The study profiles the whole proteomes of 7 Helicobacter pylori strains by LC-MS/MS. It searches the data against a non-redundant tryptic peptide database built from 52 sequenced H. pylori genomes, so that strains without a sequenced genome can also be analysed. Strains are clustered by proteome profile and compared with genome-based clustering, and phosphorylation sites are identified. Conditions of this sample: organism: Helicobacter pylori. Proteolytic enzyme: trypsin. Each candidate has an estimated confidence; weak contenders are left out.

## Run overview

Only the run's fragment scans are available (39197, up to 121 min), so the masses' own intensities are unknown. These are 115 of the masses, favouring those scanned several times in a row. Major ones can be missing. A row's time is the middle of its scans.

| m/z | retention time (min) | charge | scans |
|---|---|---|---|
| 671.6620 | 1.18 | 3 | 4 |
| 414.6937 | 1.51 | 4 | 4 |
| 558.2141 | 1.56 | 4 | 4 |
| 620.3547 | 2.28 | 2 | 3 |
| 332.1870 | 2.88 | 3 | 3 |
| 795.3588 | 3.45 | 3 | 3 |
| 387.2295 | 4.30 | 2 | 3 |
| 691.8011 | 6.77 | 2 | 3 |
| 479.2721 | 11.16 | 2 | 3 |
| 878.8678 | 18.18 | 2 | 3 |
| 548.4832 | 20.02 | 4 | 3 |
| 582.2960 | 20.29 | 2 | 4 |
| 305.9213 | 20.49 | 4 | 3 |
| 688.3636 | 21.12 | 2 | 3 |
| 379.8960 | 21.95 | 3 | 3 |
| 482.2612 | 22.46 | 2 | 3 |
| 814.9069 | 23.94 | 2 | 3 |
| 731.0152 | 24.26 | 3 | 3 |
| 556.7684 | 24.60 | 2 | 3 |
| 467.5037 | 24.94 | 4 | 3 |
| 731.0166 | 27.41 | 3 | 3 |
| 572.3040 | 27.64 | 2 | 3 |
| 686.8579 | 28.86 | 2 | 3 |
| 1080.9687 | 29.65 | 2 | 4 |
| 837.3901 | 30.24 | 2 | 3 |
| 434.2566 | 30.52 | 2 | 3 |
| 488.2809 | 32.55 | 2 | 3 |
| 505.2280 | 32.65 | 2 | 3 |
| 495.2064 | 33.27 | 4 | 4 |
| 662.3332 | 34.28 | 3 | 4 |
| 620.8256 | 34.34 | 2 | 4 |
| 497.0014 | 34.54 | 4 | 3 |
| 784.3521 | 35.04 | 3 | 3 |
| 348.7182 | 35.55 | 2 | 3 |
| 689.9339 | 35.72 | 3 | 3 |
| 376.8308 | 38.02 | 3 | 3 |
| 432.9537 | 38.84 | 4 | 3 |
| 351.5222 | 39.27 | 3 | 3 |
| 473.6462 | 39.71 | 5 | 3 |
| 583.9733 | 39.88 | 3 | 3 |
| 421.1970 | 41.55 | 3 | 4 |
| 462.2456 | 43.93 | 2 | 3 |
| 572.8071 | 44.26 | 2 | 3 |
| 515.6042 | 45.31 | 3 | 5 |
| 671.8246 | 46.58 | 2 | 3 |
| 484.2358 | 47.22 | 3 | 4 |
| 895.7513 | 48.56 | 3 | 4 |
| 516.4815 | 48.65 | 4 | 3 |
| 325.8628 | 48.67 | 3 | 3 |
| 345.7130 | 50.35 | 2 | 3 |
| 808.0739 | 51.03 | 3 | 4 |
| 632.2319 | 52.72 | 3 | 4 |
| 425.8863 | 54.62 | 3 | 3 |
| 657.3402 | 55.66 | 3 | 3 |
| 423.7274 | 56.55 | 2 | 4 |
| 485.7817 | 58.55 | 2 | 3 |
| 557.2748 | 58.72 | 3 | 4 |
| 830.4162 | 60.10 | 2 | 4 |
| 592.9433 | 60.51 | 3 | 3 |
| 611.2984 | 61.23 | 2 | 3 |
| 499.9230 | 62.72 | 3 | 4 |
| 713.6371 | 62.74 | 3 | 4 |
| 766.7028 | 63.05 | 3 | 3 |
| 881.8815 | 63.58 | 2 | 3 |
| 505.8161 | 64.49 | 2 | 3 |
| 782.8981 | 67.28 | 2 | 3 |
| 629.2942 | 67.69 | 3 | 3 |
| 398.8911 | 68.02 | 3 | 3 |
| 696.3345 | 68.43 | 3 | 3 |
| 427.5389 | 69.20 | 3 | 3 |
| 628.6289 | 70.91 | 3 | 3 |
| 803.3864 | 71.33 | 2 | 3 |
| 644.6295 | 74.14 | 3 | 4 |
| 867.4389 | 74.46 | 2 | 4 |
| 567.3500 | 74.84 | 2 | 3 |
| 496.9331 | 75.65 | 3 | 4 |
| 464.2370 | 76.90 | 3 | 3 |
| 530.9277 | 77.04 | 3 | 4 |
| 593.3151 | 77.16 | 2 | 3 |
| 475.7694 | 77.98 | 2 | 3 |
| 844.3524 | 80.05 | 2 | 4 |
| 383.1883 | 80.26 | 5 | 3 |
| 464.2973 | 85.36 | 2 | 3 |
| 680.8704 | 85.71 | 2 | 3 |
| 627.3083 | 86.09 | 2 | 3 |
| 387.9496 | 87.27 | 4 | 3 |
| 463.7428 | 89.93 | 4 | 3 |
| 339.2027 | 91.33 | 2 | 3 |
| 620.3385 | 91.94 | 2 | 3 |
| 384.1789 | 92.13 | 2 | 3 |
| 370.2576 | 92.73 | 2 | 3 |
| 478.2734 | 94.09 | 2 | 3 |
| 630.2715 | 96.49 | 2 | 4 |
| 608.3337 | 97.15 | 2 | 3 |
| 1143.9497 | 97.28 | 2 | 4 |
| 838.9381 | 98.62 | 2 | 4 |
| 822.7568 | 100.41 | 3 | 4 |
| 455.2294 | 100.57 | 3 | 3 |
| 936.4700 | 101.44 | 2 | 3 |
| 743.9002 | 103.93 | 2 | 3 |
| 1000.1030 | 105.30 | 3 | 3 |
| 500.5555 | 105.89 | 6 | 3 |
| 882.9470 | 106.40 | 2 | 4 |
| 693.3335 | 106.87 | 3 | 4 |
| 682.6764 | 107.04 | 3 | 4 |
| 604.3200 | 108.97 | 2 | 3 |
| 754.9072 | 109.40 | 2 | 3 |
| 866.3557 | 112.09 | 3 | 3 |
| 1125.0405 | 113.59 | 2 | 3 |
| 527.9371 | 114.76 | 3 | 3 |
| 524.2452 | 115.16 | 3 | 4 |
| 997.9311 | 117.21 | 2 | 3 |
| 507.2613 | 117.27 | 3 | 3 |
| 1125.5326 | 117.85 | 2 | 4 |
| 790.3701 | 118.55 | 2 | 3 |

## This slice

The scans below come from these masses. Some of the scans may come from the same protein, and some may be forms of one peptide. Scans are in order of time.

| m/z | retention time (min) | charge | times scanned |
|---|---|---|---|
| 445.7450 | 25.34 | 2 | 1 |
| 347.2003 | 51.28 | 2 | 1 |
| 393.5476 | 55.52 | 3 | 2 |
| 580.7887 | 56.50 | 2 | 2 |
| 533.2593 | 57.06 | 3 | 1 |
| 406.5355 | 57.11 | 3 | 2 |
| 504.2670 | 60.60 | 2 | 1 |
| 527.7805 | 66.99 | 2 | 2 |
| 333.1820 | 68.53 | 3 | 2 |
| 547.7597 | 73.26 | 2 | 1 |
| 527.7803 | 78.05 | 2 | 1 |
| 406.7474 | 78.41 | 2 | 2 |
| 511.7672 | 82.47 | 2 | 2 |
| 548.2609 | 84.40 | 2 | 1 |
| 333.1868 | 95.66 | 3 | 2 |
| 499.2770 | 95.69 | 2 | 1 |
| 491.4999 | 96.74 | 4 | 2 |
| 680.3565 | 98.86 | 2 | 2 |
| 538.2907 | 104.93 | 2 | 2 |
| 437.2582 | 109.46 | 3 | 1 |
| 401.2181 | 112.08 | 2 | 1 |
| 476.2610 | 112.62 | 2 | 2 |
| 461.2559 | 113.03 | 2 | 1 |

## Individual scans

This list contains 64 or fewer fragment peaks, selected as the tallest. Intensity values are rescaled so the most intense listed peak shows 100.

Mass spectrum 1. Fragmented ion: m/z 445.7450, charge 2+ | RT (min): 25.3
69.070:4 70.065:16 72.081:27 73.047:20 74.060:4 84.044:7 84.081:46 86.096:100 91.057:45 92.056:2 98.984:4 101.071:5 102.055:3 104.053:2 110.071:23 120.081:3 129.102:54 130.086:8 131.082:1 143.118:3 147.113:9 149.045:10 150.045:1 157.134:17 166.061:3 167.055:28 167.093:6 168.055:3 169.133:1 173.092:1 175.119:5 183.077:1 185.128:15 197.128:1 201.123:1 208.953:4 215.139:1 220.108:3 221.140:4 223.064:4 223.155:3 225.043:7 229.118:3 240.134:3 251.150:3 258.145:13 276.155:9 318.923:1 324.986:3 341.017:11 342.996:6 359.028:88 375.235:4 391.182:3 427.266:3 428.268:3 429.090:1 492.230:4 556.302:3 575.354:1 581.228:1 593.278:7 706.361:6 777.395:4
Top candidate: IALTTDEK
Confidence in the match: very high, 99%
Competing matches: none in contention
Source protein: Carbon starvation protein A (HK440_06470, A0AAE7ARA8)
Interpreted peaks:
  86.096 immonium L/I
  129.102 y1-H2O+
  84.081 immonium K-NH3
  157.134 a2+
  185.128 b2+
  258.145 y2-H2O+
  276.155 y2+
  147.113 y1+
  130.086 y1-NH3+
  593.278 y5+
  84.044 immonium E-H2O
  706.361 y6+
  777.395 y7+
  74.060 immonium T
  492.230 y4+
  391.182 y3+
  102.055 immonium E

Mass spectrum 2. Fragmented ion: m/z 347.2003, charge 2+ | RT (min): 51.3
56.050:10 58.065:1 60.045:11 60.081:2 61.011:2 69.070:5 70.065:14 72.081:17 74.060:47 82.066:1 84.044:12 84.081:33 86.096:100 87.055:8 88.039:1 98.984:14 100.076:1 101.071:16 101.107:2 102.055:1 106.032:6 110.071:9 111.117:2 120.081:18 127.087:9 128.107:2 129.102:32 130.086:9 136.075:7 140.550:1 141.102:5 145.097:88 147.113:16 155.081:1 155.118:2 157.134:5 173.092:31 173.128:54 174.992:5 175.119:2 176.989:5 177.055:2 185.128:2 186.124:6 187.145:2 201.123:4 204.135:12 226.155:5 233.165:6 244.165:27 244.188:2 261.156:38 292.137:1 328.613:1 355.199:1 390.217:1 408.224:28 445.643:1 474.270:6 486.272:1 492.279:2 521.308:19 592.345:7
Top candidate: TALFGGK
Confidence in the match: very high, 99%
Competing matches: none in contention
Source protein: DnaJ domain-containing protein (HGK51_02150, A0ABD7CBY8)
Interpreted peaks:
  86.096 immonium L/I
  145.097 a2+
  74.060 a1+
  261.156 y3+
  84.081 immonium K-NH3
  129.102 y1-H2O+
  173.092 b2+
  408.224 y4+
  521.308 y5+
  120.081 immonium F
  147.113 y1+
  204.135 y2+
  130.086 y1-NH3+
  592.345 y6+
  186.124 y2-H2O+
  157.134 int AL-CO
  101.107 immonium K
  185.128 int AL
  155.081 b2-H2O+

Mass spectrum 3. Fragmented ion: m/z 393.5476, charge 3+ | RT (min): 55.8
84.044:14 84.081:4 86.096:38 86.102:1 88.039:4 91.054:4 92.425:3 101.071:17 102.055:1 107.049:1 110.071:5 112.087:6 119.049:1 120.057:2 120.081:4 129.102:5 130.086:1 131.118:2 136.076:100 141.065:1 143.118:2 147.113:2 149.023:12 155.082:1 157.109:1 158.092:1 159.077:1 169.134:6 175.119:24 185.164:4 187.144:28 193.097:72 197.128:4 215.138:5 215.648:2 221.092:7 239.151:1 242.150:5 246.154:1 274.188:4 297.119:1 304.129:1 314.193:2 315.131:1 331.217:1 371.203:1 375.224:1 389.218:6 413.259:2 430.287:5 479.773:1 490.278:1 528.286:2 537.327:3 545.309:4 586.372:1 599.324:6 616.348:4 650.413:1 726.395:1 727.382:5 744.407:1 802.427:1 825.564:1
Top candidate: GYTLQADVRR
Confidence in the match: very high, 99%
Competing matches: none in contention
Source protein: Outer membrane protein (RGC63_00775, A0AAW9KQN2)
Interpreted peaks:
  136.076 immonium Y
  193.097 a2+
  86.096 immonium L/I
  187.144 int TL-CO
  175.119 y1+
  101.071 immonium Q
  84.044 immonium Q-NH3
  221.092 b2+
  112.087 immonium R-NH3
  599.324 y5-NH3+
  727.382 y6-NH3+
  430.287 y3+
  215.138 int TL
  242.150 int LQ
  88.039 immonium D
  197.128 int TL-H2O
  616.348 y5+
  545.309 y4+
  528.286 y4-NH3+
  314.193 y2-NH3+
  413.259 y3-NH3+
  215.648 y3++
  315.131 int QAD
  726.395 y6-H2O+
  479.773 y8++
  158.092 y1-NH3+
  304.129 b3-H2O+
  331.217 y2+
  371.203 int DVR
  744.407 y6+
  157.109 y1-H2O+

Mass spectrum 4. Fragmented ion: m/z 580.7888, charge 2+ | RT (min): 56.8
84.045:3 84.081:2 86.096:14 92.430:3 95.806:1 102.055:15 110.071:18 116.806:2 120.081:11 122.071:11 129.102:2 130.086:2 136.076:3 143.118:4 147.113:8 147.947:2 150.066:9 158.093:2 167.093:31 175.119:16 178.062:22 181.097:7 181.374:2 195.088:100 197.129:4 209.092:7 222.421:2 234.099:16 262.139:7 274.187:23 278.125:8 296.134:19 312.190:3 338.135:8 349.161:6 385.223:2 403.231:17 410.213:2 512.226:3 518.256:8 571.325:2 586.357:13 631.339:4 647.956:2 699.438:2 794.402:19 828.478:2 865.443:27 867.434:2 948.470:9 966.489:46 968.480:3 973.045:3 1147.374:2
Top candidate: GHTAYLDEVR
Confidence in the match: very high, 99%
Competing matches: none in contention
Source protein: HP0268 domain-containing protein (B0X56_02555, A0A024C420)
Interpreted peaks:
  195.088 b2+
  966.489 y8+
  167.093 a2+
  865.443 y7+
  274.187 y2+
  296.134 b3+
  794.402 y6+
  110.071 immonium H
  403.231 y3+
  175.119 y1+
  102.055 immonium E
  86.096 immonium L/I
  948.470 y8-H2O+
  278.125 b3-H2O+
  518.256 y4+
  349.161 b4-H2O+
  631.339 y5+
  84.045 immonium E-H2O
  512.226 b5-H2O+
  136.076 immonium Y
  158.093 y1-NH3+
  385.223 y3-H2O+

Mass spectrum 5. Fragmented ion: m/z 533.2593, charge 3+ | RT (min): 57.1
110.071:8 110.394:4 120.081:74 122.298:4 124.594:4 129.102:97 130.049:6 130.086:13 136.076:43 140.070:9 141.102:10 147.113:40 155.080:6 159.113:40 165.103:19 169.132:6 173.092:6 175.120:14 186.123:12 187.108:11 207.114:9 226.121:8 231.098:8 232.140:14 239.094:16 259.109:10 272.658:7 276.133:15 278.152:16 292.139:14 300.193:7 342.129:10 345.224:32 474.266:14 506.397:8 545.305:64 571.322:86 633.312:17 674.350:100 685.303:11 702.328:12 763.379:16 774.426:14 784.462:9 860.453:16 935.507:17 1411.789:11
Top candidate: unassigned

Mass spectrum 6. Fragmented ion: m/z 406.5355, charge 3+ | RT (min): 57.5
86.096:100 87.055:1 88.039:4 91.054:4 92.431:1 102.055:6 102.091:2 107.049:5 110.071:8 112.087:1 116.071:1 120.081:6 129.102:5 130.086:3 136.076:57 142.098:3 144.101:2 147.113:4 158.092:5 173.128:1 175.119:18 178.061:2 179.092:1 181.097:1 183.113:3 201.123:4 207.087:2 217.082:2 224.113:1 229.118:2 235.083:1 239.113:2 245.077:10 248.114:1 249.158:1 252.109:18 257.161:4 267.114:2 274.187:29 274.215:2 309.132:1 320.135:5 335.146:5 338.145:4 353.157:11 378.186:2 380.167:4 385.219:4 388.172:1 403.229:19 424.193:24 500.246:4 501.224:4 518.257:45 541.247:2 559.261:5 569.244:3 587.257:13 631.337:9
Against scan 4, this peptide measures about 57.02 Da heavier. The peaks in common include that scan's y1+, y2+, y3+, y4+ and y5+. Moved by the same mass: scan 4's b2+ to 252.109, b3+ to 353.157.
Top candidate: [Carbamidomethyl]-GHTAYLDEVR
Confidence in the match: low, 50%
Competing matches: GH[Carbamidomethyl]TAYLDEVR - very low, 20%
Source protein: HP0268 domain-containing protein (B0X56_02555, A0A024C420), if the peptide is right
Interpreted peaks, assuming the first:
  86.096 immonium L/I
  136.076 immonium Y
  518.257 y4+
  274.187 y2+
  424.193 b4+
  403.229 y3+
  252.109 b2+
  175.119 y1+
  587.257 b5+
  353.157 b3+
  245.077 int DE
  631.337 y5+
  110.071 immonium H
  102.055 immonium E
  158.092 y1-NH3+
  335.146 b3-H2O+
  559.261 a5+
  88.039 immonium D
  201.123 int LD-CO
  500.246 y4-H2O+
  385.219 y3-H2O+
  257.161 y2-NH3+
  569.244 b5-H2O+
  229.118 int LD
  217.082 int DE-CO
  239.113 int HT
  87.055 a1+
  112.087 immonium R-NH3
  224.113 a2+

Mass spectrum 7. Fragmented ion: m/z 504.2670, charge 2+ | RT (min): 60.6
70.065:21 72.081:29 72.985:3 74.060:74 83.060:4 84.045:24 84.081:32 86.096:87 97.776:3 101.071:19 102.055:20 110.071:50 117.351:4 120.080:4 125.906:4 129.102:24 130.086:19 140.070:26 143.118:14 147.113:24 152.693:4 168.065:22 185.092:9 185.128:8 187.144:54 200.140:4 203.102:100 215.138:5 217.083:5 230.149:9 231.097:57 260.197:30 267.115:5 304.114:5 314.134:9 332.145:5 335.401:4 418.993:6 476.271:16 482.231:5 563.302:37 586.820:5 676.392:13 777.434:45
Top candidate: TETLSSELK
Confidence in the match: very high, 99%
Competing matches: none in contention
Source protein: DnaJ domain-containing protein (HGK51_02150, A0ABD7CBY8)
Interpreted peaks:
  203.102 a2+
  86.096 immonium L/I
  74.060 a1+
  231.097 b2+
  187.144 int TL-CO
  777.434 y7+
  563.302 y5+
  84.081 immonium K-NH3
  260.197 y2+
  84.045 immonium E-H2O
  129.102 y1-H2O+
  147.113 y1+
  102.055 immonium E
  130.086 y1-NH3+
  476.271 y4+
  676.392 y6+
  314.134 b3-H2O+
  332.145 b3+
  304.114 int SSE
  215.138 int TL
  217.083 int SE

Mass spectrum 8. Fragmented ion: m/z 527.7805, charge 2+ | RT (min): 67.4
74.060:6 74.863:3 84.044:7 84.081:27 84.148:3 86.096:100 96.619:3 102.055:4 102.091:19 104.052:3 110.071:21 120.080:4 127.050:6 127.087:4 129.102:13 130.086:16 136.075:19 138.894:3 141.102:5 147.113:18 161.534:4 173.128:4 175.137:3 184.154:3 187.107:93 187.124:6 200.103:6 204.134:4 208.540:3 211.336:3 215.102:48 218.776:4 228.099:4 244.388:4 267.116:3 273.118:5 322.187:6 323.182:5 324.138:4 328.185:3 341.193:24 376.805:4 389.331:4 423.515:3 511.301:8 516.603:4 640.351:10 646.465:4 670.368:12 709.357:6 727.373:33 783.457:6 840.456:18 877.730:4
Top candidate: DVLSEGLH[Carbamidomethyl]K
Confidence in the match: moderate, 75%
Competing matches: none in contention
Source protein: a variant or close relative of Tumor necrosis factor alpha-inducing protein (F7218_05740, A0A7K1P0X1), if the peptide is right
Interpreted peaks:
  86.096 immonium L/I
  187.107 a2+
  215.102 b2+
  727.373 y6+
  84.081 immonium K-NH3
  341.193 y2+
  110.071 immonium H
  840.456 y7+
  147.113 y1+
  130.086 y1-NH3+
  129.102 y1-H2O+
  511.301 y4+
  84.044 immonium E-H2O
  709.357 y6-H2O+
  323.182 y2-H2O+
  102.055 immonium E
  328.185 b3+

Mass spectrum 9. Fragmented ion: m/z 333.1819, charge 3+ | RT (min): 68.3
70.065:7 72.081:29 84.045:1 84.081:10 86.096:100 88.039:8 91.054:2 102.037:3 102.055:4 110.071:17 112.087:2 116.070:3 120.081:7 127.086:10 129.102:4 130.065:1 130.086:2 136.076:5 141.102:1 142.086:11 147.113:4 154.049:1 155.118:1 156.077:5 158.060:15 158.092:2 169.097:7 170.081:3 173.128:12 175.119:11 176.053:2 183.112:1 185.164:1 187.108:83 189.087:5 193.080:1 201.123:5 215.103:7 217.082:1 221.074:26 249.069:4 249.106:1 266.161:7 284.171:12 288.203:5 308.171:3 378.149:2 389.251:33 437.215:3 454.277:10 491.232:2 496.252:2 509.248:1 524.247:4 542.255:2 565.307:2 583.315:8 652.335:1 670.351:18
Top candidate: DVLSEGLHK
Confidence in the match: very high, 99%
Competing matches: none in contention
Source protein: a variant or close relative of Tumor necrosis factor alpha-inducing protein (F7218_05740, A0A7K1P0X1)
Interpreted peaks:
  86.096 immonium L/I
  187.108 a2+
  72.081 immonium V
  670.351 y6+
  110.071 immonium H
  284.171 y2+
  173.128 int LS-CO
  454.277 y4+
  84.081 immonium K-NH3
  88.039 a1+
  583.315 y5+
  266.161 y2-H2O+
  215.103 b2+
  189.087 int SE-CO
  201.123 int LS
  102.055 immonium E
  147.113 y1+
  129.102 y1-H2O+
  308.171 int GLH
  437.215 int EGLH
  565.307 y5-H2O+
  130.086 y1-NH3+
  652.335 y6-H2O+
  183.112 int LS-H2O
  217.082 int SE
  84.045 immonium E-H2O

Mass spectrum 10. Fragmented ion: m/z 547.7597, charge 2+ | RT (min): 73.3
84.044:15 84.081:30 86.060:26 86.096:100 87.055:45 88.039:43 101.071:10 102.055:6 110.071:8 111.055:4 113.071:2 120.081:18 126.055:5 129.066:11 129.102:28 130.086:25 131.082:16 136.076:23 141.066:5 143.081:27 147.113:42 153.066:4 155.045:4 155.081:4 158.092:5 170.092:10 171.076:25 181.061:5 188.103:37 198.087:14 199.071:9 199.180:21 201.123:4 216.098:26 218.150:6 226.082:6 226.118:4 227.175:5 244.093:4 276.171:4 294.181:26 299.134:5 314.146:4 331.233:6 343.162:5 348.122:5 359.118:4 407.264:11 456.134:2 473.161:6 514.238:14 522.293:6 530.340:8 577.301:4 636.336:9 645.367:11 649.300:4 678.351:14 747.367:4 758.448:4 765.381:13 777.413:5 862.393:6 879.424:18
Top candidate: NTNENDLFK
Confidence in the match: very high, 99%
Competing matches: none in contention
Source protein: ABC transporter permease (HG562_03000, A0AAE7TSF0)
Interpreted peaks:
  86.096 immonium L/I
  87.055 a1+
  88.039 immonium D
  147.113 y1+
  188.103 a2+
  84.081 immonium K-NH3
  129.102 y1-H2O+
  216.098 b2+
  294.181 y2+
  130.086 y1-NH3+
  879.424 y7+
  120.081 immonium F
  84.044 immonium E-H2O
  198.087 b2-H2O+
  765.381 y6+
  407.264 y3+
  199.071 b2-NH3+
  636.336 y5+
  522.293 y4+
  102.055 immonium E
  862.393 y7-NH3+
  226.082 int NE-H2O
  473.161 int NEND
  343.162 int NDL
  244.093 int NE
  747.367 y6-H2O+
  359.118 int END
  276.171 y2-H2O+

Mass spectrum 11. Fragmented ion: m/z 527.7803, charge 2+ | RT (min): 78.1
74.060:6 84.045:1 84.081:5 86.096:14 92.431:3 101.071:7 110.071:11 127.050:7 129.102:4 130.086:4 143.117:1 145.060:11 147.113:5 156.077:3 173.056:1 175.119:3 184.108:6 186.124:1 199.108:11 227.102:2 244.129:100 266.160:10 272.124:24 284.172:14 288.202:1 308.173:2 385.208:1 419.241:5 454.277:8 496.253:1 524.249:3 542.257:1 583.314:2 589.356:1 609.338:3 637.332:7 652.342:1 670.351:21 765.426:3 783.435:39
Relative to scan 9, the neutral mass is about 57.02 Da heavier. The peaks in common include scan 9's y1+, y2+, y4+, y5+ and y6+. Moved by the same mass: that scan's b2+ to 272.124.
Top candidate: [Carbamidomethyl]-DVLSEGLHK
Confidence in the match: moderate, 75%
Competing matches: D[Carbamidomethyl]VLSEGLHK - very low, 15%
Source protein: a variant or close relative of Tumor necrosis factor alpha-inducing protein (F7218_05740, A0A7K1P0X1)
Interpreted peaks, assuming the first:
  244.129 a2+
  783.435 y7+
  272.124 b2+
  670.351 y6+
  284.172 y2+
  86.096 immonium L/I
  110.071 immonium H
  145.060 a1+
  266.160 y2-H2O+
  454.277 y4+
  84.081 immonium K-NH3
  147.113 y1+
  129.102 y1-H2O+
  130.086 y1-NH3+
  765.426 y7-H2O+
  308.173 int GLH
  583.314 y5+
  385.208 b3+
  652.342 y6-H2O+
  173.056 b1+
  84.045 immonium E-H2O

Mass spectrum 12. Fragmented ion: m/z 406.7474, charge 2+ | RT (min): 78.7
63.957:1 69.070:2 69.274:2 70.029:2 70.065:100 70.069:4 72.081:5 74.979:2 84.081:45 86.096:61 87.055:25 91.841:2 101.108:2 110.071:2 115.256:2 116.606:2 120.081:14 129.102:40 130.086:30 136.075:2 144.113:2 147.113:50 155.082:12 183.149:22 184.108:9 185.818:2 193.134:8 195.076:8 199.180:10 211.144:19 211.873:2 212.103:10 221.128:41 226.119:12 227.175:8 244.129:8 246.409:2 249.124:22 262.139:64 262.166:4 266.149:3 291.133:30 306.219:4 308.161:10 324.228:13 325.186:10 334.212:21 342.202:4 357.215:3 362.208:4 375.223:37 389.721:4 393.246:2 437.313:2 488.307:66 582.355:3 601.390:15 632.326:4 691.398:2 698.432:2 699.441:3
Top candidate: NPLLIDK
Confidence in the match: high, 85%
Competing matches: NPILLDK - very low, 5%; NPLIIDK - very low, 5%
Source protein: Carbamoyl phosphate synthase large chain (carB, A0A7K1P1C1)
Interpreted peaks, assuming the first:
  70.065 immonium P
  488.307 y4+
  262.139 y2+
  86.096 immonium L/I
  147.113 y1+
  84.081 immonium K-NH3
  129.102 y1-H2O+
  375.223 y3+
  130.086 y1-NH3+
  87.055 a1+
  183.149 int PL-CO
  211.144 int PL
  601.390 y5+
  324.228 int PLL
  308.161 b3-NH3+
  325.186 b3+
  212.103 b2+
  199.180 int LL-CO
  184.108 a2+
  195.076 b2-NH3+
  244.129 y2-H2O+
  227.175 int LL
  342.202 int LID
  357.215 y3-H2O+
  101.108 immonium K
  437.313 int PLLI

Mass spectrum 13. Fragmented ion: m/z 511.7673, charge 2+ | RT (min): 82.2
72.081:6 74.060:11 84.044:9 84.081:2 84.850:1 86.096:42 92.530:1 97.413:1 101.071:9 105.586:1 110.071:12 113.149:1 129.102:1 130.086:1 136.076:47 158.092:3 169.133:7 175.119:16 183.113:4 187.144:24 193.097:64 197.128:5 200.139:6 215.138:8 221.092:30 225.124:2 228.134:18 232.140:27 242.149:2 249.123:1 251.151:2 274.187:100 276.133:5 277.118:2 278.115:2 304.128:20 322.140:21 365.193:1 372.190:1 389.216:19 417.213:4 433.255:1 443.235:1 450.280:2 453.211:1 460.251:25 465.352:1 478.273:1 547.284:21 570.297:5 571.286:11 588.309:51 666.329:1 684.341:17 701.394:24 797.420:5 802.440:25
Relative to scan 3, the neutral mass is about 156.10 Da lighter. Shared peaks include scan 3's b2+ and y1+. Moved by the same mass: scan 3's y3+ to 274.187 (y2+ here), y4+ to 389.216 (y3+ here), y5+ to 460.251 (y4+ here), y6+ to 588.309 (y5+ here).
Top candidate: GYTLQADVR
Confidence in the match: very high, 99%
Competing matches: none in contention
Source protein: Outer membrane protein (RGC63_00775, A0AAW9KQN2)
Interpreted peaks:
  274.187 y2+
  193.097 a2+
  588.309 y5+
  136.076 immonium Y
  86.096 immonium L/I
  221.092 b2+
  802.440 y7+
  460.251 y4+
  701.394 y6+
  187.144 int TL-CO
  322.140 b3+
  304.128 b3-H2O+
  389.216 y3+
  175.119 y1+
  74.060 immonium T
  571.286 y5-NH3+
  101.071 immonium Q
  84.044 immonium Q-NH3
  215.138 int TL
  72.081 immonium V
  197.128 int TL-H2O
  570.297 y5-H2O+
  417.213 b4-H2O+
  158.092 y1-NH3+
  242.149 int LQ
  372.190 y3-NH3+

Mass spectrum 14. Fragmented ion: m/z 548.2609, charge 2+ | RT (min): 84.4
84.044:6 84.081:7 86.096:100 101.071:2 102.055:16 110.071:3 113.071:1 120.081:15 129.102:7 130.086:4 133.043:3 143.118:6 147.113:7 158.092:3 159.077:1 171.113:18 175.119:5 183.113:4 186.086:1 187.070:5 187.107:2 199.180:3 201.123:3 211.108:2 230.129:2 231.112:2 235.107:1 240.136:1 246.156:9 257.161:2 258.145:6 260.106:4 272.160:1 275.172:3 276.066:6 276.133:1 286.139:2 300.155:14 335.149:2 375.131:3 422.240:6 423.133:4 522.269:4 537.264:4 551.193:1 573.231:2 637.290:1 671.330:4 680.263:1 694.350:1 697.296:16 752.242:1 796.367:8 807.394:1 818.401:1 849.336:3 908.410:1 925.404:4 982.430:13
Top candidate: LGEVC[Carbamidomethyl]DFQK
Confidence in the match: very high, 99%
Competing matches: none in contention
Source protein: Restriction endonuclease subunit S (HGK51_03860, A0ABD7CC81)
Interpreted peaks:
  86.096 immonium L/I
  171.113 b2+
  697.296 y5+
  102.055 immonium E
  120.081 immonium F
  300.155 b3+
  982.430 y8+
  796.367 y6+
  147.113 y1+
  129.102 y1-H2O+
  84.081 immonium K-NH3
  143.118 a2+
  422.240 y3+
  258.145 y2-NH3+
  84.044 immonium E-H2O
  276.066 int C[Carbamidomethyl]D
  187.070 int GE
  537.264 y4+
  260.106 int VC[Carbamidomethyl]
  925.404 y7+
  423.133 int C[Carbamidomethyl]DF
  130.086 y1-NH3+
  133.043 immonium C(cam)
  375.131 int VC[Carbamidomethyl]D
  275.172 y2+
  286.139 int GEV
  101.071 immonium Q
  257.161 y2-H2O+
  551.193 int C[Carbamidomethyl]DFQ
  272.160 a3+
  276.133 int FQ
  159.077 int GE-CO
  680.263 y5-NH3+

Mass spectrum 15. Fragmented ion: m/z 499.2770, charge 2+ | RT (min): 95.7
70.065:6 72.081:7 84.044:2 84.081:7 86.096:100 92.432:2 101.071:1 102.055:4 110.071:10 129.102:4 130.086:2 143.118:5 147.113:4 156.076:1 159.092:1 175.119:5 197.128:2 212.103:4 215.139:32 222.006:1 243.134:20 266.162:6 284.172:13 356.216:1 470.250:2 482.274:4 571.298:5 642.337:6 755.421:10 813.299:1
Top candidate: IEIATWHK
Confidence in the match: very high, 99%
Competing matches: none in contention
Source protein: DnaJ domain-containing protein (HGK51_02150, A0ABD7CBY8)
Interpreted peaks:
  86.096 immonium L/I
  215.139 a2+
  243.134 b2+
  284.172 y2+
  110.071 immonium H
  755.421 y6+
  84.081 immonium K-NH3
  642.337 y5+
  266.162 y2-H2O+
  571.298 y4+
  102.055 immonium E
  129.102 y1-H2O+
  147.113 y1+
  470.250 y3+
  130.086 y1-NH3+
  84.044 immonium E-H2O
  159.092 immonium W
  356.216 b3+

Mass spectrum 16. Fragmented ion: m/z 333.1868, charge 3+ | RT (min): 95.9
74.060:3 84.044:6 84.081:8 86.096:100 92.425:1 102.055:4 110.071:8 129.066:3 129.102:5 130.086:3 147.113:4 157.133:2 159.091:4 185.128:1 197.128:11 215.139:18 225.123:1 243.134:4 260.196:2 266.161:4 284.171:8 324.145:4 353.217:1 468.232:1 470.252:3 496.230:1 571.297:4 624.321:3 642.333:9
Same neutral mass as scan 15, in a different charge state and at about the same time. Recurring here: that scan's b2+, y1+, y2+, y3+, y4+ and y5+.
Top candidate: IEIATWHK
Confidence in the match: very high, 99%
Competing matches: none in contention
Source protein: DnaJ domain-containing protein (HGK51_02150, A0ABD7CBY8)
Interpreted peaks:
  86.096 immonium L/I
  215.139 a2+
  642.333 y5+
  110.071 immonium H
  284.171 y2+
  84.081 immonium K-NH3
  84.044 immonium E-H2O
  129.102 y1-H2O+
  243.134 b2+
  266.161 y2-H2O+
  159.091 immonium W
  147.113 y1+
  102.055 immonium E
  324.145 int WH
  571.297 y4+
  470.252 y3+
  130.086 y1-NH3+
  74.060 y1++
  624.321 y5-H2O+
  157.133 int IA-CO
  225.123 b2-H2O+
  496.230 int ATWH
  185.128 int IA

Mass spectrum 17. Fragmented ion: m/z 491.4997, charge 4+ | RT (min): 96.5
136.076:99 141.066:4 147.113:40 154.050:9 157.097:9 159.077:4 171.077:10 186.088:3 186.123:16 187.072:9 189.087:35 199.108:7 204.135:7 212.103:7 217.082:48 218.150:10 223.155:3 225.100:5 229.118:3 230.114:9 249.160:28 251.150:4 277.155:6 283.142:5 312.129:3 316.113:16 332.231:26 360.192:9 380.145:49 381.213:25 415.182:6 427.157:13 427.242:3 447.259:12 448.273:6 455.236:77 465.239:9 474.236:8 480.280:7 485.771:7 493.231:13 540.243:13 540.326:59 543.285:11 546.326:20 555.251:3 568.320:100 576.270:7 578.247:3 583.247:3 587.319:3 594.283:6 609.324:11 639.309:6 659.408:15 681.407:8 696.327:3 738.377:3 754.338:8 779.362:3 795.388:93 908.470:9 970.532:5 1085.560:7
Top candidate: SEYITQGVDSSHIVDGKK
Confidence in the match: very high, 98%
Competing matches: none in contention
Source protein: a variant or close relative of Tumor necrosis factor alpha-inducing protein (F7218_05740, A0A7K1P0X1)
Interpreted peaks:
  136.076 immonium Y
  380.145 b3+
  217.082 b2+
  147.113 y1+
  189.087 a2+
  332.231 y3+
  546.326 y5+
  659.408 y6+
  427.157 int DSSH
  493.231 b4+
  447.259 y4+
  543.285 y10++
  465.239 a4+
  576.270 b5-H2O+
  485.771 y9++
  1085.560 y10+
  594.283 b5+
  970.532 y9+
  312.129 int SSH
  779.362 b7+

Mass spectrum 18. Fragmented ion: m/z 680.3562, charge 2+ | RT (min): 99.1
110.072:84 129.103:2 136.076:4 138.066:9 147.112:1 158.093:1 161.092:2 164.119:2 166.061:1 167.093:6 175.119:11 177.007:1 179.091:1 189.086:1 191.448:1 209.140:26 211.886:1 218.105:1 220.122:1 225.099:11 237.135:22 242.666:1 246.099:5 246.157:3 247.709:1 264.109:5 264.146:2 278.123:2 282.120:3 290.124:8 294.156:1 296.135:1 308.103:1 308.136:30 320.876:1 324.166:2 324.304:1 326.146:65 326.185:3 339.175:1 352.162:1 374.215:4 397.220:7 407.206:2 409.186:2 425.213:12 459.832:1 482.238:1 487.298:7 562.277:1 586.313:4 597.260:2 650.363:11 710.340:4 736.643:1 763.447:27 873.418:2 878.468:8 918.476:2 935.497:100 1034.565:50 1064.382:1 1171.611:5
Top candidate: TSHVGDLYLQAR
Confidence in the match: very high, 99%
Competing matches: none in contention
Source protein: DnaJ domain-containing protein (HGK51_02150, A0ABD7CBY8)
Interpreted peaks:
  935.497 y8+
  110.072 immonium H
  326.146 b3+
  1034.565 y9+
  308.136 b3-H2O+
  763.447 y6+
  209.140 int HV-CO
  237.135 int HV
  425.213 b4+
  225.099 int SH
  175.119 y1+
  650.363 y5+
  878.468 y7+
  290.124 b6-H2O++
  397.220 a4+
  487.298 y4+
  1171.611 y10+
  586.313 y10++
  710.340 b7+
  374.215 y3+
  136.076 immonium Y
  246.157 y2+
  324.166 int SHV
  918.476 y8-NH3+
  597.260 b6+
  161.092 a2+
  409.186 int HVGD
  407.206 b4-H2O+
  873.418 b8+
  158.093 y1-NH3+
  294.156 int HVG
  482.238 b5+
  189.086 b2+

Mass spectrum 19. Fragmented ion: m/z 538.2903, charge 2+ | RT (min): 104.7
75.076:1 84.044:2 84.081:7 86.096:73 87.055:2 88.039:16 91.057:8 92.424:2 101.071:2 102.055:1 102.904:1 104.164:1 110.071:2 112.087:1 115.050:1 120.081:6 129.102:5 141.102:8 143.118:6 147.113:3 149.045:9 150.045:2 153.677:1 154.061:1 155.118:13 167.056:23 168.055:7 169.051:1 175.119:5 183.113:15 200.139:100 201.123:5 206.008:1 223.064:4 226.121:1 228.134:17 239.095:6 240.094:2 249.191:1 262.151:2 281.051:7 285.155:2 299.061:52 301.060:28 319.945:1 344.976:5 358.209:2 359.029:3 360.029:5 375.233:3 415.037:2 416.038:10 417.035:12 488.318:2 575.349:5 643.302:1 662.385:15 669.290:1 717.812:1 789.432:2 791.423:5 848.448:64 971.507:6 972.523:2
Top candidate: NIGESSILSR
Confidence in the match: very high, 99%
Competing matches: none in contention
Source protein: Carbon starvation protein A (HK440_06470, A0AAE7ARA8)
Interpreted peaks:
  200.139 a2+
  86.096 immonium L/I
  848.448 y8+
  228.134 b2+
  662.385 y6+
  183.113 int SI-H2O
  175.119 y1+
  791.423 y7+
  201.123 int SI
  575.349 y5+
  375.233 y3+
  358.209 y3-NH3+
  262.151 y2+
  488.318 y4+
  84.044 immonium E-H2O
  87.055 a1+
  285.155 b3+
  112.087 immonium R-NH3
  102.055 immonium E

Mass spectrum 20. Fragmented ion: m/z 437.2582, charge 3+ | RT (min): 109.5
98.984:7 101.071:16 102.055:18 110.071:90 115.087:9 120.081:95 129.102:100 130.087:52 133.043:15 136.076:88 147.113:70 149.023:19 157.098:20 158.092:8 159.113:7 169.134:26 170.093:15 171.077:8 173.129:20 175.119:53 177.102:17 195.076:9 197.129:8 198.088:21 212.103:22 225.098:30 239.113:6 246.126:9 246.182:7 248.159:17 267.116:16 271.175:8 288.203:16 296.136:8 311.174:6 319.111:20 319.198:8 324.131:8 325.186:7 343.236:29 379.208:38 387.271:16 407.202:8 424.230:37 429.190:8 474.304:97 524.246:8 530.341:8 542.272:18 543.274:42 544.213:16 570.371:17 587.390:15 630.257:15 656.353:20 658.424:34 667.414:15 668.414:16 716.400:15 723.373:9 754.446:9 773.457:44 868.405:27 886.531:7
Top candidate: KASHIDALSVLR
Confidence in the match: very high, 99%
Competing matches: none in contention
Source protein: ABC transporter permease (HG562_03000, A0AAE7TSF0)
Interpreted peaks:
  474.304 y4+
  110.071 immonium H
  175.119 y1+
  773.457 y7+
  424.230 b4+
  658.424 y6+
  288.203 y2+
  387.271 y3+
  587.390 y5+
  723.373 b7+
  296.136 int ASH
  407.202 b4-NH3+
  158.092 y1-NH3+
  271.175 y2-NH3+
  886.531 y8+

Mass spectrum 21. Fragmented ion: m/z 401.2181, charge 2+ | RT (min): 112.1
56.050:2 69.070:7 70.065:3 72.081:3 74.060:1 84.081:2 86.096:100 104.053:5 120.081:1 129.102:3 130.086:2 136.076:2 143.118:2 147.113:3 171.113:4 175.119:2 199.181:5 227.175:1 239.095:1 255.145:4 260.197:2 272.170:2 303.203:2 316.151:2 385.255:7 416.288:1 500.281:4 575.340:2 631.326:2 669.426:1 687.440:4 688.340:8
Top candidate: IGMDLPR
Confidence in the match: very high, 99%
Competing matches: none in contention
Source protein: Carbamoyl phosphate synthase large chain (carB, A0A7K1P1C1)
Interpreted peaks:
  86.096 immonium L/I
  688.340 y6+
  385.255 y3+
  104.053 immonium M
  171.113 b2+
  255.145 y2-NH3+
  500.281 y4+
  70.065 immonium P
  143.118 a2+
  631.326 y5+
  175.119 y1+
  272.170 y2+

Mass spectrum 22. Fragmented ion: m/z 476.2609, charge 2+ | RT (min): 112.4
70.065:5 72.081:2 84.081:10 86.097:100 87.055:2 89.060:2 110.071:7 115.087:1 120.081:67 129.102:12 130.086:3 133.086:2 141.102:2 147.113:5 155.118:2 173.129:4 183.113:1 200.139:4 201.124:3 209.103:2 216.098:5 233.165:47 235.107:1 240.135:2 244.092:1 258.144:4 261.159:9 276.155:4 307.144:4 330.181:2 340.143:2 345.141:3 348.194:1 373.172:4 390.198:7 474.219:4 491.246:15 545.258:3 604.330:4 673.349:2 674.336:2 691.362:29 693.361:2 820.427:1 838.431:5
Top candidate: LFSITNEK
Confidence in the match: low, 50%
Competing matches: LFSLTNEK - low, 50%
Source protein: Outer membrane protein (RGC63_00775, A0AAW9KQN2)
Interpreted peaks, assuming the first:
  86.097 immonium L/I
  120.081 immonium F
  233.165 a2+
  691.362 y6+
  491.246 y4+
  129.102 y1-H2O+
  84.081 immonium K-NH3
  261.159 b2+
  390.198 y3+
  838.431 y7+
  147.113 y1+
  216.098 int TN
  276.155 y2+
  173.129 int SI-CO
  373.172 y3-NH3+
  604.330 y5+
  474.219 y4-NH3+
  258.144 y2-H2O+
  130.086 y1-NH3+
  345.141 int TNE
  201.124 int SI
  673.349 y6-H2O+
  330.181 b3-H2O+
  87.055 immonium N
  674.336 y6-NH3+
  235.107 int FS
  820.427 y7-H2O+
  244.092 int NE
  183.113 int SI-H2O
  348.194 b3+

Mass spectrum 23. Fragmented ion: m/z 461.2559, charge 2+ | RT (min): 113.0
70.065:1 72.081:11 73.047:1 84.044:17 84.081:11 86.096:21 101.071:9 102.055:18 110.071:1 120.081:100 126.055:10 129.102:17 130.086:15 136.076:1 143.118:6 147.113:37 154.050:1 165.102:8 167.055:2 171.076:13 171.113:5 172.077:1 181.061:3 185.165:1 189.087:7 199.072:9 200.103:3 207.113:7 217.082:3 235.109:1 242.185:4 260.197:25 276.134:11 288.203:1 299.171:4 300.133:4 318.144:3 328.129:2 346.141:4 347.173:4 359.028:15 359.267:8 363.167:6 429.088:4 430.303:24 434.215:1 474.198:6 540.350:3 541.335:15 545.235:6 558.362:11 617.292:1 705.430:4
Top candidate: ESFQAVLK
Confidence in the match: very high, 99%
Competing matches: none in contention
Source protein: Ribosome maturation factor RimP (rimP, O25687)
Interpreted peaks:
  120.081 immonium F
  147.113 y1+
  260.197 y2+
  430.303 y4+
  86.096 immonium L/I
  102.055 a1+
  129.102 y1-H2O+
  84.044 immonium E-H2O
  541.335 y5-NH3+
  130.086 y1-NH3+
  276.134 int FQ
  84.081 immonium K-NH3
  558.362 y5+
  72.081 immonium V
  199.072 b2-H2O+
  101.071 immonium Q
  359.267 y3+
  189.087 a2+
  207.113 int SF-CO
  143.118 int AV-CO
  545.235 b5-H2O+
  363.167 int SFQ
  474.198 b4-H2O+
  171.113 int AV
  347.173 int FQA
  705.430 y6+
  299.171 int QAV
  346.141 b3-H2O+
  242.185 y2-H2O+
  200.103 int QA
  217.082 b2+
  235.109 int SF

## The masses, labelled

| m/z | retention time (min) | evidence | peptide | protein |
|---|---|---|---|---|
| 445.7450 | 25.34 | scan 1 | IALTTDEK | Carbon starvation protein A (A0AAE7ARA8) |
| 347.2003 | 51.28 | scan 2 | TALFGGK | DnaJ domain-containing protein (A0ABD7CBY8) |
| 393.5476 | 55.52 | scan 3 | GYTLQADVRR | Outer membrane protein (A0AAW9KQN2) |
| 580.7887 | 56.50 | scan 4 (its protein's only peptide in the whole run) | GHTAYLDEVR | HP0268 domain-containing protein (A0A024C420) (rests on one peptide) |
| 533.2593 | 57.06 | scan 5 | unknown | - |
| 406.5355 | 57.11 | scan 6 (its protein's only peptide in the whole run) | [Carbamidomethyl]-GHTAYLDEVR (uncertain) | HP0268 domain-containing protein (A0A024C420), if the peptide is right (rests on one peptide) |
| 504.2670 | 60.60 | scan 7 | TETLSSELK | DnaJ domain-containing protein (A0ABD7CBY8) |
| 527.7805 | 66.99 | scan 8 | DVLSEGLH[Carbamidomethyl]K (uncertain) | a variant or close relative of Tumor necrosis factor alpha-inducing protein (A0A7K1P0X1), if the peptide is right |
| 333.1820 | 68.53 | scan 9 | DVLSEGLHK | a variant or close relative of Tumor necrosis factor alpha-inducing protein (A0A7K1P0X1) |
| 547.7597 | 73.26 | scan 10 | NTNENDLFK | ABC transporter permease (A0AAE7TSF0) |
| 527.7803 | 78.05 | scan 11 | [Carbamidomethyl]-DVLSEGLHK (site uncertain) | a variant or close relative of Tumor necrosis factor alpha-inducing protein (A0A7K1P0X1) |
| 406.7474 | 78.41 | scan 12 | NPLLIDK | carB |
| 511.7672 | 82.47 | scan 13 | GYTLQADVR | Outer membrane protein (A0AAW9KQN2) |
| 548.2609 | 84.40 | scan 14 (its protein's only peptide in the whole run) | LGEVC[Carbamidomethyl]DFQK | Restriction endonuclease subunit S (A0ABD7CC81) (rests on one peptide) |
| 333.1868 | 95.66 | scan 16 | IEIATWHK | DnaJ domain-containing protein (A0ABD7CBY8) |
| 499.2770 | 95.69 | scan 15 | IEIATWHK | DnaJ domain-containing protein (A0ABD7CBY8) |
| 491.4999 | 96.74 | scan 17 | SEYITQGVDSSHIVDGKK | a variant or close relative of Tumor necrosis factor alpha-inducing protein (A0A7K1P0X1) |
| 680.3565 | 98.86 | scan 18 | TSHVGDLYLQAR | DnaJ domain-containing protein (A0ABD7CBY8) |
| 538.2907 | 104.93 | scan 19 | NIGESSILSR | Carbon starvation protein A (A0AAE7ARA8) |
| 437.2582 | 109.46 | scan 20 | KASHIDALSVLR | ABC transporter permease (A0AAE7TSF0) |
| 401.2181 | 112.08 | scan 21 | IGMDLPR | carB |
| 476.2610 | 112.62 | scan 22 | LFSITNEK (I or L uncertain) | Outer membrane protein (A0AAW9KQN2) |
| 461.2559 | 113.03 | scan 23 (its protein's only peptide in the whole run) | ESFQAVLK | rimP (rests on one peptide) |

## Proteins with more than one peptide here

- Scans 1 and 19: 2 peptides of Carbon starvation protein A (HK440_06470, A0AAE7ARA8). These scans cover residues 439-448 and 631-638 of its 701 residues.
- Scans 2, 7, 15, 16 and 18: 4 peptides of DnaJ domain-containing protein (HGK51_02150, A0ABD7CBY8). These scans cover residues 214-228, 256-267 and 273-281 of its 288 residues.
- Scans 3, 13 and 22: 3 peptides of Outer membrane protein (RGC63_00775, A0AAW9KQN2). These scans cover residues 219-236 of its 248 residues.
- Scans 9, 11 and 17: 2 peptides of Tumor necrosis factor alpha-inducing protein (F7218_05740, A0A7K1P0X1) or of its close relatives. Scan 8 may belong here too.
- Scans 10 and 20: 2 peptides of ABC transporter permease (HG562_03000, A0AAE7TSF0). These scans cover residues 136-144 and 397-408 of its 410 residues.
- Scans 12 and 21: 2 peptides of Carbamoyl phosphate synthase large chain (carB, A0A7K1P1C1). These scans cover residues 137-143 and 750-756 of its 1085 residues.